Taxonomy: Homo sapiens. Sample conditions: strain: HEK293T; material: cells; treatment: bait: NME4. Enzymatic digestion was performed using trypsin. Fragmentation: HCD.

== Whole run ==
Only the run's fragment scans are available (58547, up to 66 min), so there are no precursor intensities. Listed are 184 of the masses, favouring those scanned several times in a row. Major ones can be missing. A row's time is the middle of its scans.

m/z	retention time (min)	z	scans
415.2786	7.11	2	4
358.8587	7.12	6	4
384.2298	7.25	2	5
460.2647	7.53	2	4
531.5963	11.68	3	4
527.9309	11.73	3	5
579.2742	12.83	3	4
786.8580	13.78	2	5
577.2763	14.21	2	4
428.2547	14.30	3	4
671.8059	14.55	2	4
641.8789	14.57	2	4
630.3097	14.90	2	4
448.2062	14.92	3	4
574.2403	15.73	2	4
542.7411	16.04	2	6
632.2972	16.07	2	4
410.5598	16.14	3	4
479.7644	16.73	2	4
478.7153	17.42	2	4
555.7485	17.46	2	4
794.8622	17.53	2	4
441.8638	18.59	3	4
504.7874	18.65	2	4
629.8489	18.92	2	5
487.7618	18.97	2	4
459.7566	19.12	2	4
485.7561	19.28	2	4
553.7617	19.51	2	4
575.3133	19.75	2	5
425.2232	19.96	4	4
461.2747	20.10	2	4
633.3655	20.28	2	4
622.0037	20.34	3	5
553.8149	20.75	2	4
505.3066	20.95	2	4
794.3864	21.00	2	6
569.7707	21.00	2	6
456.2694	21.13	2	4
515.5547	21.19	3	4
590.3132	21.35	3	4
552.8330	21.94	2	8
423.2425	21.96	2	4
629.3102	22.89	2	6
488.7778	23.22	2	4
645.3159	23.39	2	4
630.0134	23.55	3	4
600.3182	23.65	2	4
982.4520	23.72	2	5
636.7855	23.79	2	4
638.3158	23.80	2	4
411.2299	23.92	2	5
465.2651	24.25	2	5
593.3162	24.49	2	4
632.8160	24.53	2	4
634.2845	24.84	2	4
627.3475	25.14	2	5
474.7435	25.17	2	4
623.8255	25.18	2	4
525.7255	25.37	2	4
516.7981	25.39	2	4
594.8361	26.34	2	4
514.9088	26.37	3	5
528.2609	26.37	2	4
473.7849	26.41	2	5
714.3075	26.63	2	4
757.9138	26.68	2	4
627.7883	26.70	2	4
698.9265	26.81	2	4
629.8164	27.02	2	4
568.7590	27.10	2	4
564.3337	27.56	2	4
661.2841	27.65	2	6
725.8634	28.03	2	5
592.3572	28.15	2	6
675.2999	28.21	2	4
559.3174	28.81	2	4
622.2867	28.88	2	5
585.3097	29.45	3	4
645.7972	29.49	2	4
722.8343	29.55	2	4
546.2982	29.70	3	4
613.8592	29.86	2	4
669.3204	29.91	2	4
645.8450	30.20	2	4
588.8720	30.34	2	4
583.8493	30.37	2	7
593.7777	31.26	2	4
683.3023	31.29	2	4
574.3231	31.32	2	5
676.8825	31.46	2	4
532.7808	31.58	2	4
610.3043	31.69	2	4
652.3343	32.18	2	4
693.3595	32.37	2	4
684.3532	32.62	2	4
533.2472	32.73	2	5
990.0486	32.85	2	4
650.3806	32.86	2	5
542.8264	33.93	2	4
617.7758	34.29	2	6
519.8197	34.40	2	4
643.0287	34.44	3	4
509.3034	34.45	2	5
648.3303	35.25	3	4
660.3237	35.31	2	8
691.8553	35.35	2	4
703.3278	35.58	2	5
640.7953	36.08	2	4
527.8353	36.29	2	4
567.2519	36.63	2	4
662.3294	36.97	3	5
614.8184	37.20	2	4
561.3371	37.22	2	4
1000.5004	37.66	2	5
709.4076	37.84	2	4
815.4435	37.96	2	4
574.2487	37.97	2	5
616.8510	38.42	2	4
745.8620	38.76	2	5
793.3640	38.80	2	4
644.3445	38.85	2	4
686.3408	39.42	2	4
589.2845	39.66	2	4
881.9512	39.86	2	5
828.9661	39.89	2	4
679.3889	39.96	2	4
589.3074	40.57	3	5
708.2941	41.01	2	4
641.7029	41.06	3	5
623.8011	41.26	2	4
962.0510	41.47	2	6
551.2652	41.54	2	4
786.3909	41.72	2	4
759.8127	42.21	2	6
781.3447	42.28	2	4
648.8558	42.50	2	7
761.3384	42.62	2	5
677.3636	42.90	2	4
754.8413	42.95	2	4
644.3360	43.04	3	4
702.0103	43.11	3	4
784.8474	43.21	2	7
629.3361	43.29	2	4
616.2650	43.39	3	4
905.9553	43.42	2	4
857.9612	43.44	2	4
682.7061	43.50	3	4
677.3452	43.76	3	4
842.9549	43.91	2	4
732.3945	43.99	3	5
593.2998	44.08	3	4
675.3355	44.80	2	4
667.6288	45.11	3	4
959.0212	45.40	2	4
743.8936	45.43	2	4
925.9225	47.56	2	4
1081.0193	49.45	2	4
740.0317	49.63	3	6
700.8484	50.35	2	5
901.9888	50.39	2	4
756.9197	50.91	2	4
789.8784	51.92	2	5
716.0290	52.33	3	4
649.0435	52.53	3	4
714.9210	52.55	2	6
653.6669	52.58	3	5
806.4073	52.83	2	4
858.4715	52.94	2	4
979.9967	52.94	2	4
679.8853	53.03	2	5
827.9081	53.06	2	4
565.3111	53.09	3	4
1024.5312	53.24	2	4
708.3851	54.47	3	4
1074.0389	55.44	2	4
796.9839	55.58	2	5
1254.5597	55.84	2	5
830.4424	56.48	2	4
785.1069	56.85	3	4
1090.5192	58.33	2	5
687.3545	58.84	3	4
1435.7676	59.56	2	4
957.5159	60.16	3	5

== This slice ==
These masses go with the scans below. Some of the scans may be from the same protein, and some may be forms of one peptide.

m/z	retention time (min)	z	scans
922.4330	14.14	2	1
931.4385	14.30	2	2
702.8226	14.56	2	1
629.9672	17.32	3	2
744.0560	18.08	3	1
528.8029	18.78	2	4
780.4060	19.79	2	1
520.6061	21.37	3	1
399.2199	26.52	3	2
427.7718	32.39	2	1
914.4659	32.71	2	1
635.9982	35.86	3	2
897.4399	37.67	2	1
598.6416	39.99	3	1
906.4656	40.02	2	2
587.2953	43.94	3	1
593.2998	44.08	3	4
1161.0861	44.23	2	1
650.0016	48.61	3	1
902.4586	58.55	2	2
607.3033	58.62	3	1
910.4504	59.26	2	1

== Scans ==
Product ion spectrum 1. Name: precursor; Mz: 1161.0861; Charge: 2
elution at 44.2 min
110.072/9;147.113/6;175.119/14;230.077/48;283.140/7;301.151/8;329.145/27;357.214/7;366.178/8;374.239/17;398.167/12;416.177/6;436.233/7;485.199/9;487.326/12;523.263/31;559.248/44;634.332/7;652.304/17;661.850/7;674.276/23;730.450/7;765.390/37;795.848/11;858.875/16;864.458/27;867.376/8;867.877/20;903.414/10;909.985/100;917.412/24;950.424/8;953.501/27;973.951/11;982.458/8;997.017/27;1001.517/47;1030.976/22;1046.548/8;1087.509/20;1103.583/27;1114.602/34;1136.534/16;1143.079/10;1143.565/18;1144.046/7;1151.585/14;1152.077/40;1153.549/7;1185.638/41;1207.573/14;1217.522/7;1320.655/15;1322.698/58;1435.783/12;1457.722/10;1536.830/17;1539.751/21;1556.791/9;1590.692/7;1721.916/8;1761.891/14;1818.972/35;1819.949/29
Peptide: DNVSSPGGATIHALHVLESGGFR, 99%
Source protein: Pyrroline-5-carboxylate reductase 1, mitochondrial (PYCR1, P32322)
Peak labels: immonium H 110.07, y1 175.12, b2 230.08, internal PGGA 283.14, a3 301.15, b3 329.15, b4-H2O 398.17, b4 416.18, y4 436.23, b5-H2O 485.20, y5 523.26, y6 652.30, y12^2 661.85, y7 765.39, y8 864.46, y18^2 909.99, y19^2 953.50, b11-NH3 982.46, y20^2 997.02, y9 1001.52, y21^2 1046.55, y22^2 1103.58, y10 1114.60, b12 1136.53, precursor-H2O^2 1152.08, y11 1185.64, b13 1207.57, b14 1320.66, y12 1322.70, y13 1435.78, b15 1457.72, y14 1536.83, b16-NH3 1539.75, b16 1556.79, y17 1721.92, y18 1818.97

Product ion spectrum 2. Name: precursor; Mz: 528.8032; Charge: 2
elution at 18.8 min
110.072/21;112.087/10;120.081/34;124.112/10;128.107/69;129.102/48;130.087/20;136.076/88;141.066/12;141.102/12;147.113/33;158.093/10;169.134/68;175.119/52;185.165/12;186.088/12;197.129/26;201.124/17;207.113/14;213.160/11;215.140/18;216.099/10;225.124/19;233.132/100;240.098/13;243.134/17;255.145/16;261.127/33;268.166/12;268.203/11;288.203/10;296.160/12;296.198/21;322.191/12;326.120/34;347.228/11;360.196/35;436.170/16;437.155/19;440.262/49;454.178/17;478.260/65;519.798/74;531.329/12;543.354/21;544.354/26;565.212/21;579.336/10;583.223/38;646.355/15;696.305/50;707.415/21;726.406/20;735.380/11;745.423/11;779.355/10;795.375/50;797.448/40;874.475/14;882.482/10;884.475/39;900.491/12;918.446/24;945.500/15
Peptide: (ac)-LSAFRPAPR, 40%
Source protein: Pyrroline-5-carboxylate reductase 1, mitochondrial (PYCR1, P32322), if the peptide is right
Peak labels: immonium R-NH3 112.09, immonium F 120.08, a1 128.11, y1-NH3 158.09, y1 175.12, a2 215.14, b2-H2O 225.12, b2 243.13, y2-NH3 255.15, b3-H2O 296.16, y4 440.26, precursor-H2O^2 519.80, y5-NH3 579.34, y6-NH3 726.41, y7-NH3 797.45, b8 882.48, y8-NH3 884.48

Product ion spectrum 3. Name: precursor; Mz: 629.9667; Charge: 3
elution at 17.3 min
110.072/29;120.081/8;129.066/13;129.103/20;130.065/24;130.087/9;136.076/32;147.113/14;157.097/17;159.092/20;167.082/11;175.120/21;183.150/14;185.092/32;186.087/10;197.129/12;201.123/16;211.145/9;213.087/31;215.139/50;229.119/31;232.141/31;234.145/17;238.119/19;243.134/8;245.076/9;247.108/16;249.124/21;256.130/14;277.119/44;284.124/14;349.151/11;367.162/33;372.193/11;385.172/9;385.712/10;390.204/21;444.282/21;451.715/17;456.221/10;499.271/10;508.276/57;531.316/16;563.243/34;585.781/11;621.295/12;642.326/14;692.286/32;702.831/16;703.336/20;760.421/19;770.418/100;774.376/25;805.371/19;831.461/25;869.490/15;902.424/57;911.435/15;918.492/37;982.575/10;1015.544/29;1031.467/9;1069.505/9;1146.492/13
Peptide: (+26)-EGATVYATGTHAQVEDGR, 85%
Source protein: Pyrroline-5-carboxylate reductase 1, mitochondrial (PYCR1, P32322)
Peak labels: immonium H 110.07, immonium Y 136.08, y1 175.12, a2 185.09, b2 213.09, y2 232.14, a3 256.13, b3 284.12, b4-H2O 367.16, b4 385.17, y8^2 456.22, y11^2 585.78, y12^2 621.30, y13^2 702.83, y6 703.34, y7 774.38, y8 911.44, y10 1069.51

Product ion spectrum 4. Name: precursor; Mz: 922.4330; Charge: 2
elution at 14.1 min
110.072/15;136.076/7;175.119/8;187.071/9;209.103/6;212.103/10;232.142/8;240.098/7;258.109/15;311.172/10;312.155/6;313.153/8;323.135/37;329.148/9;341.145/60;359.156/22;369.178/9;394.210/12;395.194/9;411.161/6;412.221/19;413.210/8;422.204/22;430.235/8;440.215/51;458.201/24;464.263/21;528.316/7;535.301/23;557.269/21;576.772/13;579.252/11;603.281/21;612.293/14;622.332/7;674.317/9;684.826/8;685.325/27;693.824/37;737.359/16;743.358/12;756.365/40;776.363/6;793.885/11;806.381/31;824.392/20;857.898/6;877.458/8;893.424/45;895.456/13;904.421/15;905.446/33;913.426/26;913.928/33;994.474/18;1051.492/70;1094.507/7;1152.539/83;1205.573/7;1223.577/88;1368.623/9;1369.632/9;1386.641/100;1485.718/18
Peptide: EGATVYATGTHAQVED(-h2o)GR, 55% / EGATVYATGTHAQVE(-h2o)DGR, 30%
Localization is not certain.
Source protein: Pyrroline-5-carboxylate reductase 1, mitochondrial (PYCR1, P32322)
Peak labels, assuming the first: immonium H 110.07, immonium Y 136.08, y1 175.12, b2 187.07, internal HA 209.10, y2 232.14, b3-H2O 240.10, b3 258.11, b4-H2O 341.15, b4 359.16, b5-H2O 440.22, y4 458.20, y5 557.27, y11^2 576.77, b6-H2O 603.28, y12^2 612.29, b7-H2O 674.32, b14-H2O^2 684.83, y6 685.33, y14^2 743.36, y7 756.37, y15^2 793.89, y8 893.42, precursor-H2O^2 913.43, precursor-NH3^2 913.93, y9 994.47, y10 1051.49, y11 1152.54, y12-H2O 1205.57, y12 1223.58, y13-H2O 1368.62, b14-NH3 1369.63, y14 1485.72

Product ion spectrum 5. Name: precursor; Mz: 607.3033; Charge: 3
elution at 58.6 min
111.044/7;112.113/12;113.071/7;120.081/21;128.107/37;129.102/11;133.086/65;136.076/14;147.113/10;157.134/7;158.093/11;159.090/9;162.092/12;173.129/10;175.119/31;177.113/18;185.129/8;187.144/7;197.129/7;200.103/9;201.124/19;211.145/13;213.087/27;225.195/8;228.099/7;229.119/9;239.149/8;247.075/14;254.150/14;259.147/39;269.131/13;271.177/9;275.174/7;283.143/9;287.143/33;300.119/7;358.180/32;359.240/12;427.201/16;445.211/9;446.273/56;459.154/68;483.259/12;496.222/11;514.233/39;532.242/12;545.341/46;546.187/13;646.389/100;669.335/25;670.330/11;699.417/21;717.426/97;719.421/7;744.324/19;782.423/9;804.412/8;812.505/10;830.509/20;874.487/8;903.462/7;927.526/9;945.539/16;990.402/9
Peptide: (+26)-IM(ox)ASSPDMDLATVSALR, 90%
Source protein: Pyrroline-5-carboxylate reductase 1, mitochondrial (PYCR1, P32322)
Peak labels: a1 112.11, internal LA-CO 157.13, y1-NH3 158.09, internal TV-CO 173.13, y1 175.12, internal LA 185.13, internal TV 201.12, internal PD 213.09, internal DL 229.12, internal DM 247.08, a2 259.15, b2-H2O 269.13, y2-NH3 271.18, b2 287.14, internal SPD 300.12, b3 358.18, y3 359.24, b4-H2O 427.20, b4 445.21, y4 446.27, internal PDMD 459.15, b5-H2O 514.23, b5 532.24, y5 545.34, y6 646.39, y7-H2O 699.42, y7 717.43, b7 744.32, y8-H2O 812.51, y8 830.51, y9-H2O 927.53, y9 945.54

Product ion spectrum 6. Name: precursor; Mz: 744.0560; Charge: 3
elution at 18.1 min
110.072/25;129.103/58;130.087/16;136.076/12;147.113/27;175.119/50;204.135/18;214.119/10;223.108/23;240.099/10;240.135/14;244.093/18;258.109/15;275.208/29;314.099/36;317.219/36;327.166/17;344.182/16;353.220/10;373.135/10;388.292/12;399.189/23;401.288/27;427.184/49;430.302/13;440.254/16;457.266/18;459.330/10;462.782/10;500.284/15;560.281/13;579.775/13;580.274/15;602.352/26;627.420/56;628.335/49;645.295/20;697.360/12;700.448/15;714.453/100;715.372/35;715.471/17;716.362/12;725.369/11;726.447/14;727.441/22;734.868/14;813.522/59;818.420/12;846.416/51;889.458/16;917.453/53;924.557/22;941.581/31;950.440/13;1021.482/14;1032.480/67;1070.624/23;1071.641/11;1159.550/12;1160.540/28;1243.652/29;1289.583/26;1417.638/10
Peptide: TRELQSMADQEQVSPAAIKK, 99%
Source protein: Pyrroline-5-carboxylate reductase 1, mitochondrial (PYCR1, P32322)
Peak labels: y1-H2O 129.10, y1-NH3 130.09, y1 147.11, internal QE-H2O 240.10, internal PAA 240.14, internal DQ 244.09, internal QE 258.11, y2 275.21, internal SPAA 327.17, internal PAAI 353.22, internal DQE 373.14, y3 388.29, y4 459.33, y9-NH3^2 462.78, b4 500.28, y6 627.42, b11^2 645.30, b6-H2O 697.36, y7 714.45, b6 715.37, y8 813.52, a7 818.42, b7 846.42, a8 889.46, b8 917.45, y9-NH3 924.56, y9 941.58, b9 1032.48, y10 1070.62, b10 1160.54, b11 1289.58, b12 1417.64

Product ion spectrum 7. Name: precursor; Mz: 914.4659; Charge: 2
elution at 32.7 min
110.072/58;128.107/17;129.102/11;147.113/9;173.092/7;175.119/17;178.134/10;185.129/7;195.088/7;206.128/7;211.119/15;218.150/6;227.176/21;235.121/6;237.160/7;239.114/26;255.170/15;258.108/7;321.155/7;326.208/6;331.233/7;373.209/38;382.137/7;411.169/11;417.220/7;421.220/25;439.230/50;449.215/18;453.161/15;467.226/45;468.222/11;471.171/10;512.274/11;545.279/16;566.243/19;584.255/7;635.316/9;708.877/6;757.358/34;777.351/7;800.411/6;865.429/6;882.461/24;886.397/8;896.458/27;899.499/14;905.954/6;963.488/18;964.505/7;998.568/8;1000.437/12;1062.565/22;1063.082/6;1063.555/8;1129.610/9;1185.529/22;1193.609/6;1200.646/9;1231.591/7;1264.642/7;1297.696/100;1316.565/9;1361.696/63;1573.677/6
Peptide: LDTHPAMVTVLEM(ox)GAAR, 90%
Source protein: Heat shock protein 75 kDa, mitochondrial (TRAP1, Q12931)
Peak labels: immonium H 110.07, y1 175.12, a4 439.23, b4-H2O 449.22, b4 467.23, b6 635.32, y15^2 800.41, b8 865.43, precursor-CH4SO^2 882.46, y9-CH4SO 899.50, precursor-NH3^2 905.95, y9 963.49, y10-CH4SO 998.57, y10 1062.57, y11-CH4SO 1129.61, y11 1193.61, y12-CH4SO 1200.65, y12 1264.64, y13-CH4SO 1297.70, y13 1361.70

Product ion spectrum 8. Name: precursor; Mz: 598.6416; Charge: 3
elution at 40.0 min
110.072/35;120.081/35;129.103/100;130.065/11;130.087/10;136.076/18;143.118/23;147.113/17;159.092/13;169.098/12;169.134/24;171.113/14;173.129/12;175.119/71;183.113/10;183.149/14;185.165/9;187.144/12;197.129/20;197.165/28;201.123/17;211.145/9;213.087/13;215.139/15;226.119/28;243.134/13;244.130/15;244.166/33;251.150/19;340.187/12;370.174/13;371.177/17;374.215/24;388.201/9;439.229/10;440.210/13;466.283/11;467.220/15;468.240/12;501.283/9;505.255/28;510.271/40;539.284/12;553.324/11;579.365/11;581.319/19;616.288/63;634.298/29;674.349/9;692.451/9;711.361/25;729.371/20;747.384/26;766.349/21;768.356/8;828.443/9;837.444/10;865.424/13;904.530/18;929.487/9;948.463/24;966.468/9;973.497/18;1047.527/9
Against scan 7, this peptide measures about 34.01 Da lighter. Shared peaks include that scan's b4, b8 and y1. Shifted by that mass: scan 7's y9 to 929.49.
Peptide: LDTHPAMVTVLE(-h2o)MGAAR, 70%
Source protein: Heat shock protein 75 kDa, mitochondrial (TRAP1, Q12931), if the peptide is right
Peak labels: immonium H 110.07, y1 175.12, a2 201.12, y4 374.22, a4 439.23, b4 467.22, y5 505.26, y6 616.29, y7-H2O 711.36, y7 729.37, b7 766.35, y8 828.44, b8 865.42, y9 929.49, b9-H2O 948.46, b9 966.47, b10-H2O 1047.53

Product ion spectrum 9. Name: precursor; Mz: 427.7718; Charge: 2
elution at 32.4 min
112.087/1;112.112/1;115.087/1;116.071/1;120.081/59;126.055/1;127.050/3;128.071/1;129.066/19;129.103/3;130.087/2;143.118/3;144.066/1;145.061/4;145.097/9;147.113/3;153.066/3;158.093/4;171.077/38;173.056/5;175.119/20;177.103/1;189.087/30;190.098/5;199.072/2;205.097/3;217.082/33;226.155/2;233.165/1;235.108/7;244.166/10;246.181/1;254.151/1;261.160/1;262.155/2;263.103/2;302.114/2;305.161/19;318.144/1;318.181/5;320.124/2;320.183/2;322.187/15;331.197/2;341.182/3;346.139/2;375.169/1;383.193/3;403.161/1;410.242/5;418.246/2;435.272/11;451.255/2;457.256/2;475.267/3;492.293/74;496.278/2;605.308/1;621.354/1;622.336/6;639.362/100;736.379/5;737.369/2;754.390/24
Peptide: (+26)-LNELLVK, 40%
Source protein: Heat shock protein 75 kDa, mitochondrial (TRAP1, Q12931), if the peptide is right
Peak labels: a1 112.11, y1-H2O 129.10, y1-NH3 130.09, y1 147.11, a2 226.16, y2 246.18, b2 254.15, b3 383.19, b4 496.28

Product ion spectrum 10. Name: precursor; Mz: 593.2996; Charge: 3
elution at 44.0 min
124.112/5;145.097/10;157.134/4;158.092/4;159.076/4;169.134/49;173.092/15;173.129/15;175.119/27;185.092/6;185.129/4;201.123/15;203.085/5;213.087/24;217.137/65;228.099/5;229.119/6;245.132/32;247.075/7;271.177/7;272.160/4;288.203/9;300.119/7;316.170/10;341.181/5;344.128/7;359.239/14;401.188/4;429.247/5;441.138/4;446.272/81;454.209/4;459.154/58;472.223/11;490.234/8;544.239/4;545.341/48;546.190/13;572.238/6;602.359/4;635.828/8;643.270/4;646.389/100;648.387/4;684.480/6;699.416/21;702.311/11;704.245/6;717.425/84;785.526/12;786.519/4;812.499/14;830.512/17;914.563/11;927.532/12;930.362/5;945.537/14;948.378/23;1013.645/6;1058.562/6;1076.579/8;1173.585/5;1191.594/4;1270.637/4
Compared with scan 5, this peptide measures about 42.01 Da lighter. The peaks in common include that scan's y1, y3, y4, y5, y6, y7, y8 and y9. Moved by the same mass: that scan's b2 to 245.13, b3 to 316.17, b5 to 490.23, b7 to 702.31.
Peptide: IMASSPDMDLATVSALR, 99%
Source protein: Pyrroline-5-carboxylate reductase 1, mitochondrial (PYCR1, P32322)
Peak labels: internal LA-CO 157.13, y1-NH3 158.09, internal AS 159.08, internal TV-CO 173.13, y1 175.12, internal SP 185.09, internal LA 185.13, internal TV 201.12, internal MA 203.09, internal PD 213.09, a2 217.14, internal DL 229.12, b2 245.13, internal DM 247.08, y2-NH3 271.18, y2 288.20, internal SPD 300.12, b3 316.17, internal PDM 344.13, y3 359.24, y4-NH3 429.25, y4 446.27, internal PDMD 459.15, b5-H2O 472.22, b5 490.23, y5 545.34, internal PDMDL 572.24, y12-H2O^2 635.83, y6 646.39, y7-H2O 699.42, b7 702.31, y7 717.43, y8-H2O 812.50, y8 830.51, y9-H2O 927.53, b9-H2O 930.36, y9 945.54, b9 948.38, y10-H2O 1058.56, y10 1076.58, y11-H2O 1173.59, y11 1191.59, y12-H2O 1270.64
Likely also present: TAVETAVLLLR (2+, m/z 593.36): b2 173.09, b3 272.16, y6 684.48, y7 785.53, y8 914.56

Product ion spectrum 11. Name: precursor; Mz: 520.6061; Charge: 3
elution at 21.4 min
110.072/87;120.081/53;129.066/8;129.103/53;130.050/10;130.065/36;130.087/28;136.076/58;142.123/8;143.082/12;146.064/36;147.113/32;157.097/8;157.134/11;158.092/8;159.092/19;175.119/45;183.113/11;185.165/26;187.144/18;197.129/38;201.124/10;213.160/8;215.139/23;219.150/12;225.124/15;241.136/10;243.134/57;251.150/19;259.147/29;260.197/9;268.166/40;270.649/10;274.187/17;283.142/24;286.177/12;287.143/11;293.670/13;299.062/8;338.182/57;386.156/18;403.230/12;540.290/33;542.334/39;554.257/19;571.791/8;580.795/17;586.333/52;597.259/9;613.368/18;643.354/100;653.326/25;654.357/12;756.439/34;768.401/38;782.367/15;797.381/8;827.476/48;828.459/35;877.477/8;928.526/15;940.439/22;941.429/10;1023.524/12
Peptide: (+26)-M(ox)LLHSEQHPGQLK, 55%
Source protein: Pyrroline-5-carboxylate reductase 1, mitochondrial (PYCR1, P32322), if the peptide is right
Peak labels: immonium H 110.07, y1-H2O 129.10, y1-NH3 130.09, a1 146.06, y1 147.11, a2 259.15, y2 260.20, b2 287.14, y5 542.33, y10-H2O^2 571.79, y10^2 580.80, y9 1023.52

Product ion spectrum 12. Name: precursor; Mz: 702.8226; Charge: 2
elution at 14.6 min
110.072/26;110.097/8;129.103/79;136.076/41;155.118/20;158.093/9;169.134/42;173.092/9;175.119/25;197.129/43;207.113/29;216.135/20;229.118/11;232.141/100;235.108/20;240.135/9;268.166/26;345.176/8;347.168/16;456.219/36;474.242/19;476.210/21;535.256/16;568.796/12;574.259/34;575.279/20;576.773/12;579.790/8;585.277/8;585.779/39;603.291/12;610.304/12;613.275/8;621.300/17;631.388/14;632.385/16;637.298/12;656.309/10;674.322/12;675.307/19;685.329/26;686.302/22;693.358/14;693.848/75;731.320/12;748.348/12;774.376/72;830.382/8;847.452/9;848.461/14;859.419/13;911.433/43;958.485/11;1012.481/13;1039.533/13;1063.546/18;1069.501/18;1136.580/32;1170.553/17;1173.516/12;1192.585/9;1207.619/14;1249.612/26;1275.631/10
Relative to scan 3, the neutral mass is about 483.25 Da lighter. Shared peaks include scan 3's y1, y2, y7, y8, y8^2, y10, y11^2 and y12^2.
Peptide: YATGTHAQVEDGR, 90%
Source protein: Pyrroline-5-carboxylate reductase 1, mitochondrial (PYCR1, P32322)
Peak labels: immonium H 110.07, immonium Y 136.08, y1-NH3 158.09, internal AT 173.09, y1 175.12, a2 207.11, internal VE 229.12, y2 232.14, b2 235.11, y3 347.17, y8^2 456.22, y4 476.21, y10^2 535.26, y5 575.28, y11-H2O^2 576.77, y11^2 585.78, b6-H2O 613.28, y12^2 621.30, y6-H2O 685.33, y7 774.38, b8 830.38, y8 911.43, y9 1012.48, y10 1069.50, y11 1170.55, b11 1173.52

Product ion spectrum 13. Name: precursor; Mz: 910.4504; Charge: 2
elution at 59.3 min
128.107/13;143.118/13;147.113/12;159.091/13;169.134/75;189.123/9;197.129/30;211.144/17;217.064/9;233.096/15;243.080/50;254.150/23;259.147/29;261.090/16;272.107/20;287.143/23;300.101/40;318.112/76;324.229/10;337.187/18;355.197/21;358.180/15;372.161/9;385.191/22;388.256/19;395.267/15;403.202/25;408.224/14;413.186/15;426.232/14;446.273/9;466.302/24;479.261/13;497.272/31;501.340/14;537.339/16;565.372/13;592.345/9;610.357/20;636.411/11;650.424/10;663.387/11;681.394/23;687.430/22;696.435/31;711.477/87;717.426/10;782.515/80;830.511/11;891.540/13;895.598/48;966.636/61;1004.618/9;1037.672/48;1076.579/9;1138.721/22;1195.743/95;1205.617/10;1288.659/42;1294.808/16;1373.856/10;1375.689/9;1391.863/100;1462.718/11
Peptide: (+26)-IM(ox)ASSPDMDLATVSALR, 40%
Source protein: Pyrroline-5-carboxylate reductase 1, mitochondrial (PYCR1, P32322), if the peptide is right
Peak labels: a2 259.15, b2 287.14, b3 358.18, y4 446.27, y7 717.43, y8 830.51, y10 1076.58, y12 1288.66, y13 1375.69, y14 1462.72

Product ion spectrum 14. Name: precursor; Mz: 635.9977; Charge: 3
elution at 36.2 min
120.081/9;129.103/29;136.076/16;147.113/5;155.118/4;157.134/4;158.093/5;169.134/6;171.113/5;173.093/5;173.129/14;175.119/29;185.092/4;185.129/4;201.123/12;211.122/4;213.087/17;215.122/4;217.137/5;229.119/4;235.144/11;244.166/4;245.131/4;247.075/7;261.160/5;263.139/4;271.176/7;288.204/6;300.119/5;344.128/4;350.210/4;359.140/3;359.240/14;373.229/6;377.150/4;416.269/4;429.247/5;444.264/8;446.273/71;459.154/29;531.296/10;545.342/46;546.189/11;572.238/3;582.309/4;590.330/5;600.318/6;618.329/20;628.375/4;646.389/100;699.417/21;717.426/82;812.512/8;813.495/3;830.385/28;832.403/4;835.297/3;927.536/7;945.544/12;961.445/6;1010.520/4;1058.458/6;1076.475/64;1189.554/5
Compared with scan 10, this peptide measures about 128.09 Da heavier. Shared peaks include scan 10's y1, y2, y3, y4, y5, y6, y7 and y9. Shifted by that mass: that scan's b2 to 373.23 (b3 here), b3 to 444.26 (b4 here), b5 to 618.33 (b6 here), b9 to 1076.48 (b10 here).
Peptide: KIMASSPDMDLATVSALR, 99%
Source protein: Pyrroline-5-carboxylate reductase 1, mitochondrial (PYCR1, P32322)
Peak labels: internal LA-CO 157.13, y1-NH3 158.09, internal AT 173.09, internal TV-CO 173.13, y1 175.12, internal SP 185.09, internal LA 185.13, internal TV 201.12, internal PD 213.09, internal IM-CO 217.14, internal DL 229.12, internal IM 245.13, internal DM 247.08, y2-NH3 271.18, y2 288.20, internal SPD 300.12, internal PDM 344.13, y7-H2O^2 350.21, y3 359.24, b3 373.23, internal MASS 377.15, a4 416.27, y4-NH3 429.25, b4 444.26, y4 446.27, internal PDMD 459.15, b5 531.30, y5 545.34, internal PDMDL 572.24, a6 590.33, b6-H2O 600.32, b6 618.33, y6-H2O 628.38, y6 646.39, y7-H2O 699.42, y7 717.43, y9 945.54, b9 961.45, b10-H2O 1058.46, b10 1076.48, b11 1189.55

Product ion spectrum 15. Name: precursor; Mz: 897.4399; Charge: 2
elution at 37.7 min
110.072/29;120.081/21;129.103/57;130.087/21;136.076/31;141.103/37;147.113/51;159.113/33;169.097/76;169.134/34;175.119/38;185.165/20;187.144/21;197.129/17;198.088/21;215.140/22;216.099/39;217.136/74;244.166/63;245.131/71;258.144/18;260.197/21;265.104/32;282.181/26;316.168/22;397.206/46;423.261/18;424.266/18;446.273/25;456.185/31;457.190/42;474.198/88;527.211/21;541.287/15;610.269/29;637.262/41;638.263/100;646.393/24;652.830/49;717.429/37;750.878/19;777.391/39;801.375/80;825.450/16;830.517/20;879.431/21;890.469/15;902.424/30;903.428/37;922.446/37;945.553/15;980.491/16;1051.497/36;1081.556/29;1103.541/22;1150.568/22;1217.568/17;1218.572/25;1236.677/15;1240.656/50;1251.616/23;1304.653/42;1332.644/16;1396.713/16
Compared with scan 10, this peptide measures about 15.99 Da heavier. Recurring here: scan 10's b2, b3, y1, y4, y6, y7, y8 and y9.
Peptide: IMASSPDM(ox)DLATVSALR, 99%
Source protein: Pyrroline-5-carboxylate reductase 1, mitochondrial (PYCR1, P32322)
Peak labels: y1 175.12, a2 217.14, b2 245.13, b3 316.17, y4 446.27, y6 646.39, y12^2 652.83, y7 717.43, y8 830.52, y9 945.55, y12-CH4SO 1240.66, y12 1304.65

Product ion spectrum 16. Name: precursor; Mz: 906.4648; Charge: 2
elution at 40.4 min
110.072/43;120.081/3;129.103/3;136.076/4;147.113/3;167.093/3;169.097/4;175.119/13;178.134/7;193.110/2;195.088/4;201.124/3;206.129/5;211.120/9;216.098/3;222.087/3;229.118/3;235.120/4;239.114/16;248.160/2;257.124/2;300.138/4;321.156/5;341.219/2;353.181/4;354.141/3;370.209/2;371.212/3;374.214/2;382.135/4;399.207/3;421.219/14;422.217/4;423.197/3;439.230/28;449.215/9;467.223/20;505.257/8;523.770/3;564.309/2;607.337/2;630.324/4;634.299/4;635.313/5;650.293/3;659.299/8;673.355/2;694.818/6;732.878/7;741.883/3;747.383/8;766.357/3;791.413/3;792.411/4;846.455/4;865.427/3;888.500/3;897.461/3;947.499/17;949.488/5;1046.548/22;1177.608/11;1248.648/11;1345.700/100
Compared with scan 7, the neutral mass is about 16.00 Da lighter. Recurring here: that scan's b4, b6, b8 and y1. Shifted by that mass, divided by the ion's charge: scan 7's y9 to 947.50, y11 to 1177.61, y12 to 1248.65, y13 to 1345.70, y15^2 to 792.41.
Peptide: LDTHPAMVTVLEMGAAR, 99%
Source protein: Heat shock protein 75 kDa, mitochondrial (TRAP1, Q12931)
Peak labels: immonium H 110.07, internal PA 169.10, y1 175.12, a2 201.12, internal TH-CO 211.12, b2 229.12, internal HP 235.12, internal TH 239.11, internal PAM 300.14, internal DTH 354.14, y4 374.21, internal PAMV 399.21, a4 439.23, b4-H2O 449.22, b4 467.22, y5 505.26, y6 634.30, b6 635.31, y13^2 673.36, y14-H2O^2 732.88, y14^2 741.88, y7 747.38, b7 766.36, y15^2 792.41, y8 846.46, b8 865.43, precursor-H2O^2 897.46, y9 947.50, y11 1177.61, y12 1248.65, y13 1345.70

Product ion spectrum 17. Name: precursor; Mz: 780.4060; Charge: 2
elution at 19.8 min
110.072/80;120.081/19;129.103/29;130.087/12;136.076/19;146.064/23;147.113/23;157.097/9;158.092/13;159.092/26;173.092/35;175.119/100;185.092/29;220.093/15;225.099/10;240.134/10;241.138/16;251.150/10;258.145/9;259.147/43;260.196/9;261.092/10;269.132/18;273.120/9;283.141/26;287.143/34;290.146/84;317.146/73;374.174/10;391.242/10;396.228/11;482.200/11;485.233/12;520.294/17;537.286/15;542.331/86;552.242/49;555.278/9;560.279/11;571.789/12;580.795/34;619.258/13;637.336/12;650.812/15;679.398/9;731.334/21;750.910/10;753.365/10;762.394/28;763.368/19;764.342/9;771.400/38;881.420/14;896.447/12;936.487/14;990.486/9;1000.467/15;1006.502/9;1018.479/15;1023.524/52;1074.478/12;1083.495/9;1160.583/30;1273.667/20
Peptide: (+26)-M(ox)LLHSEQHPGQLK, 50%
Source protein: Pyrroline-5-carboxylate reductase 1, mitochondrial (PYCR1, P32322), if the peptide is right
Peak labels: immonium H 110.07, y1-H2O 129.10, y1-NH3 130.09, a1 146.06, y1 147.11, internal HS 225.10, internal LH 251.15, a2 259.15, y2 260.20, b2-H2O 269.13, internal PGQ 283.14, b2 287.14, internal PGQL 396.23, internal HSEQ 482.20, b4 537.29, y5 542.33, y10-H2O^2 571.79, y10^2 580.80, y11^2 637.34, b11^2 650.81, b6 753.37, precursor-H2O^2 771.40, b7 881.42, y8 936.49, a8 990.49, b8-H2O 1000.47, y9-NH3 1006.50, b8 1018.48, y9 1023.52, y10 1160.58, y11 1273.67

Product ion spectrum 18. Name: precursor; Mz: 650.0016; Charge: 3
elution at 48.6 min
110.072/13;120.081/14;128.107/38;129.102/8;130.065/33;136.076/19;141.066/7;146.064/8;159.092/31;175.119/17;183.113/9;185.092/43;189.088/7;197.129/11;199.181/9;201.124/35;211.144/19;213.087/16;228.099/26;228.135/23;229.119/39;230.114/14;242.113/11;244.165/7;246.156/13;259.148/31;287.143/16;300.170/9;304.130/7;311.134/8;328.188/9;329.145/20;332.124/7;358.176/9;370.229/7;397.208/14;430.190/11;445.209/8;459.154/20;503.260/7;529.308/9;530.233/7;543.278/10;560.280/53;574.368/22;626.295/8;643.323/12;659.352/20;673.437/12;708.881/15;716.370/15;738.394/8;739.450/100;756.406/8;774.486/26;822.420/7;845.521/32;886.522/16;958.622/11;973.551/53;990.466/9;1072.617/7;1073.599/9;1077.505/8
Compared with scan 5, the neutral mass is about 128.09 Da heavier. Shared peaks include that scan's b2 and b4. Shifted by that mass: that scan's y4 to 574.37 (y5 here), y5 to 673.44 (y6 here), y6 to 774.49 (y7 here), y7 to 845.52 (y8 here).
Peptide: (+26)-IM(ox)ASSPDMDLATVSALRK, 90%
Source protein: Pyrroline-5-carboxylate reductase 1, mitochondrial (PYCR1, P32322)
Peak labels: y1-H2O 129.10, a2 259.15, b2 287.14, b4 445.21, y5 574.37, y6 673.44, y13^2 708.88, y7 774.49, y16-H2O^2 822.42, y8 845.52

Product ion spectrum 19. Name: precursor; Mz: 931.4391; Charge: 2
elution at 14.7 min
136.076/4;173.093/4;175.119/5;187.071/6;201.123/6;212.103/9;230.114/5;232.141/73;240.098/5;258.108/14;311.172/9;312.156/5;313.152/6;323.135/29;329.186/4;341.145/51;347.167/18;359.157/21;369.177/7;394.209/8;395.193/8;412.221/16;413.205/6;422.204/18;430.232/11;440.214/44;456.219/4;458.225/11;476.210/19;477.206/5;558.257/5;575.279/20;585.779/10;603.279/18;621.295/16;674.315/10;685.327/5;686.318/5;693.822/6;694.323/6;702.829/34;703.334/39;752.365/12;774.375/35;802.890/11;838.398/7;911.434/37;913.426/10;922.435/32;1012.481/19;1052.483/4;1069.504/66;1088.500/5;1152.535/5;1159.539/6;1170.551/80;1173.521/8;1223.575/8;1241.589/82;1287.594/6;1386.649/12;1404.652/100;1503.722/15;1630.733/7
Relative to scan 3, the neutral mass is about 26.01 Da lighter. The peaks in common include that scan's y1, y2, y6, y7, y8, y10, y11^2 and y13^2. Moved by the same mass: scan 3's b2 to 187.07, b3 to 258.11, b4 to 359.16.
Peptide: EGATVYATGTHAQVEDGR, 99%
Source protein: Pyrroline-5-carboxylate reductase 1, mitochondrial (PYCR1, P32322)
Peak labels: immonium Y 136.08, internal AT 173.09, y1 175.12, b2 187.07, internal TV 201.12, a3 230.11, y2 232.14, b3-H2O 240.10, b3 258.11, b4-H2O 341.15, y3 347.17, b4 359.16, a5 430.23, b5-H2O 440.21, b5 458.23, y4 476.21, y5-NH3 558.26, y5 575.28, y11^2 585.78, b6-H2O 603.28, b6 621.30, b7-H2O 674.32, y6-H2O 685.33, y6-NH3 686.32, y13-H2O^2 693.82, y13-NH3^2 694.32, y13^2 702.83, y6 703.33, y14^2 752.37, y7 774.38, y15^2 802.89, y8 911.43, precursor-H2O^2 922.44, y9 1012.48, y10-NH3 1052.48, y10 1069.50, b11 1088.50, y11-H2O 1152.54, b12 1159.54, y11 1170.55, y12-H2O 1223.58, y12 1241.59, b13 1287.59, y13 1404.65, y14 1503.72, b16 1630.73

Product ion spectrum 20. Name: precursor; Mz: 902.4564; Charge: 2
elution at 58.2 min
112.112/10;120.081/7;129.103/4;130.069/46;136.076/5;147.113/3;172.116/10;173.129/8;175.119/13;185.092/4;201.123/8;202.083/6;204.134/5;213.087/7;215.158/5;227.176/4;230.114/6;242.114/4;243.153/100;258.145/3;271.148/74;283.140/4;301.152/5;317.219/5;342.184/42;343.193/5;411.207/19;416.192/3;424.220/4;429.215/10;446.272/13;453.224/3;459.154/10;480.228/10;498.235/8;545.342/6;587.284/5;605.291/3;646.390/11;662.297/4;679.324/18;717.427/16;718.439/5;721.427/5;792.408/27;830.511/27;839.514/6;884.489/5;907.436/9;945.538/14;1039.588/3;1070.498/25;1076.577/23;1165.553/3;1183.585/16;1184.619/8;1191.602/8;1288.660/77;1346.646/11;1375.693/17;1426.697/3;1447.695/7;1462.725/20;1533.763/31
Against scan 5, the neutral mass is about 15.99 Da lighter. The peaks in common include that scan's y1, y4, y5, y6, y7, y8 and y9. Moved by the same mass: scan 5's b2 to 271.15, b3 to 342.18, b4 to 429.22.
Peptide: (+26)-IMASSPDMDLATVSALR, 85%
Source protein: Pyrroline-5-carboxylate reductase 1, mitochondrial (PYCR1, P32322)
Peak labels: a1 112.11, internal TV-CO 173.13, y1 175.12, internal SP 185.09, internal TV 201.12, internal PD 213.09, a2 243.15, internal VSA 258.15, b2 271.15, b3 342.18, b4-H2O 411.21, b4 429.22, y4 446.27, internal PDMD 459.15, b5-H2O 498.24, y5 545.34, y6 646.39, y7 717.43, y8 830.51, y9 945.54, y10 1076.58, y11 1191.60, y12 1288.66, y13 1375.69, y14 1462.73, y15 1533.76

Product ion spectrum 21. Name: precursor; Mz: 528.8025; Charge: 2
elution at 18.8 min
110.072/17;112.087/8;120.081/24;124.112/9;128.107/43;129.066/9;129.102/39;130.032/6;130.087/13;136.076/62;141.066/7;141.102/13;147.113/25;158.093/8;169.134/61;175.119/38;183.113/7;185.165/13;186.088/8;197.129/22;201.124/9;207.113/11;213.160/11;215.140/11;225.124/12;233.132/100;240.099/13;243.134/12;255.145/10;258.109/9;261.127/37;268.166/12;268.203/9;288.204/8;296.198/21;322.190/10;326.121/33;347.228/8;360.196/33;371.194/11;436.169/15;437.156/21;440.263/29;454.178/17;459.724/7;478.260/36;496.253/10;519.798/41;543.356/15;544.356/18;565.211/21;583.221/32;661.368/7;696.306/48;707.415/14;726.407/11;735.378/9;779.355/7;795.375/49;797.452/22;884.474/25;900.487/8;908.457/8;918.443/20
Peptide: (ac)-LSAFRPAPR, 40%
Source protein: Pyrroline-5-carboxylate reductase 1, mitochondrial (PYCR1, P32322), if the peptide is right
Peak labels: immonium R-NH3 112.09, immonium F 120.08, a1 128.11, y1-NH3 158.09, y1 175.12, a2 215.14, b2-H2O 225.12, b2 243.13, y2-NH3 255.15, y4 440.26, precursor-H2O^2 519.80, y6-NH3 726.41, y7-NH3 797.45, y8-NH3 884.47

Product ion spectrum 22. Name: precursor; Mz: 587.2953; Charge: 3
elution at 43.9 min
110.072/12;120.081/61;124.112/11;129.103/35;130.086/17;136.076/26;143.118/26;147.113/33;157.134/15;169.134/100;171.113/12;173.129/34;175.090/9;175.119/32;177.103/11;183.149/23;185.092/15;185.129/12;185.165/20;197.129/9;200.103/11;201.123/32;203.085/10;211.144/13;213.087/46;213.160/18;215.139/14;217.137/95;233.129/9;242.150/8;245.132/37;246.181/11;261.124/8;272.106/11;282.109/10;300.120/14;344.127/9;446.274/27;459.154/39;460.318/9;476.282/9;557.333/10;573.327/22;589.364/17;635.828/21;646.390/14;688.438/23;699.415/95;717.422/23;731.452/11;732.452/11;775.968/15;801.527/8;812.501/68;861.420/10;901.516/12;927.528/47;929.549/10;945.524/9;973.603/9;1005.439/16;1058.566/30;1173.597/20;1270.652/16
Peptide: none found

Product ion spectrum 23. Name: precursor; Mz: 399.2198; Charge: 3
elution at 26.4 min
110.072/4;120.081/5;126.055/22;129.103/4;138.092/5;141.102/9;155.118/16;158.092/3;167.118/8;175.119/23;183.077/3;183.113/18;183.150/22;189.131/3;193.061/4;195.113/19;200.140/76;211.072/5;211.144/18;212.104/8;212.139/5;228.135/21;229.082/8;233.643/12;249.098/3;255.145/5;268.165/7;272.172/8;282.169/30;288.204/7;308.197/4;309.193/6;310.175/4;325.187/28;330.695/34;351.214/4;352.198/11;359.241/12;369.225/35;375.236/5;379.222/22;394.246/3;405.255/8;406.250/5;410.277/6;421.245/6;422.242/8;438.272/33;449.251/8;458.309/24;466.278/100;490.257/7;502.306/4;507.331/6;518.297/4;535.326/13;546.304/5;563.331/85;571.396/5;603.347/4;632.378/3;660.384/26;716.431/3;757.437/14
Peptide: NVEHIIDSLR, 90%
Peak labels: immonium H 110.07, y1-NH3 158.09, y1 175.12, y2 288.20, y3 375.24, y5 603.35, y6 716.43

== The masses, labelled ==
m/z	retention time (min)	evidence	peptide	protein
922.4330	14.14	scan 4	EGATVYATGTHAQVED(-h2o)GR (site uncertain)	PYCR1
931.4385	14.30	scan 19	EGATVYATGTHAQVEDGR	PYCR1
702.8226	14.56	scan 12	YATGTHAQVEDGR	PYCR1
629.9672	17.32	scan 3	(+26)-EGATVYATGTHAQVEDGR	PYCR1
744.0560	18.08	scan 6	TRELQSMADQEQVSPAAIKK	PYCR1
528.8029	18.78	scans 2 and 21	(ac)-LSAFRPAPR (only a guess)	PYCR1, if the peptide is right
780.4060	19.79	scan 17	(+26)-M(ox)LLHSEQHPGQLK (only a guess)	PYCR1, if the peptide is right
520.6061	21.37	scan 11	(+26)-M(ox)LLHSEQHPGQLK (uncertain)	PYCR1, if the peptide is right
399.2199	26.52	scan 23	NVEHIIDSLR	-
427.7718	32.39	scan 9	(+26)-LNELLVK (only a guess)	TRAP1, if the peptide is right
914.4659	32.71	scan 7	LDTHPAMVTVLEM(ox)GAAR	TRAP1
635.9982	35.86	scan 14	KIMASSPDMDLATVSALR	PYCR1
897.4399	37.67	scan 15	IMASSPDM(ox)DLATVSALR	PYCR1
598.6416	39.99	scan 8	LDTHPAMVTVLE(-h2o)MGAAR (uncertain)	TRAP1, if the peptide is right
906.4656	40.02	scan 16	LDTHPAMVTVLEMGAAR	TRAP1
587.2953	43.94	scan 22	unassigned	-
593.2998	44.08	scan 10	IMASSPDMDLATVSALR	PYCR1
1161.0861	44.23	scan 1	DNVSSPGGATIHALHVLESGGFR	PYCR1
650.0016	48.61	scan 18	(+26)-IM(ox)ASSPDMDLATVSALRK	PYCR1
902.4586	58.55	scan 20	(+26)-IMASSPDMDLATVSALR	PYCR1
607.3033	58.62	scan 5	(+26)-IM(ox)ASSPDMDLATVSALR	PYCR1
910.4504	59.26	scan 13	(+26)-IM(ox)ASSPDMDLATVSALR (only a guess)	PYCR1, if the peptide is right

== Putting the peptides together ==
- Scans 1, 3, 4, 5, 6, 10, 12, 14, 15, 18, 19 and 20: 7 peptides of Pyrroline-5-carboxylate reductase 1, mitochondrial (PYCR1, P32322). These scans cover residues 29-47, 130-147, 229-251 and 265-284 of its 319 residues. Scans 2, 11, 13, 17 and 21 may belong here too.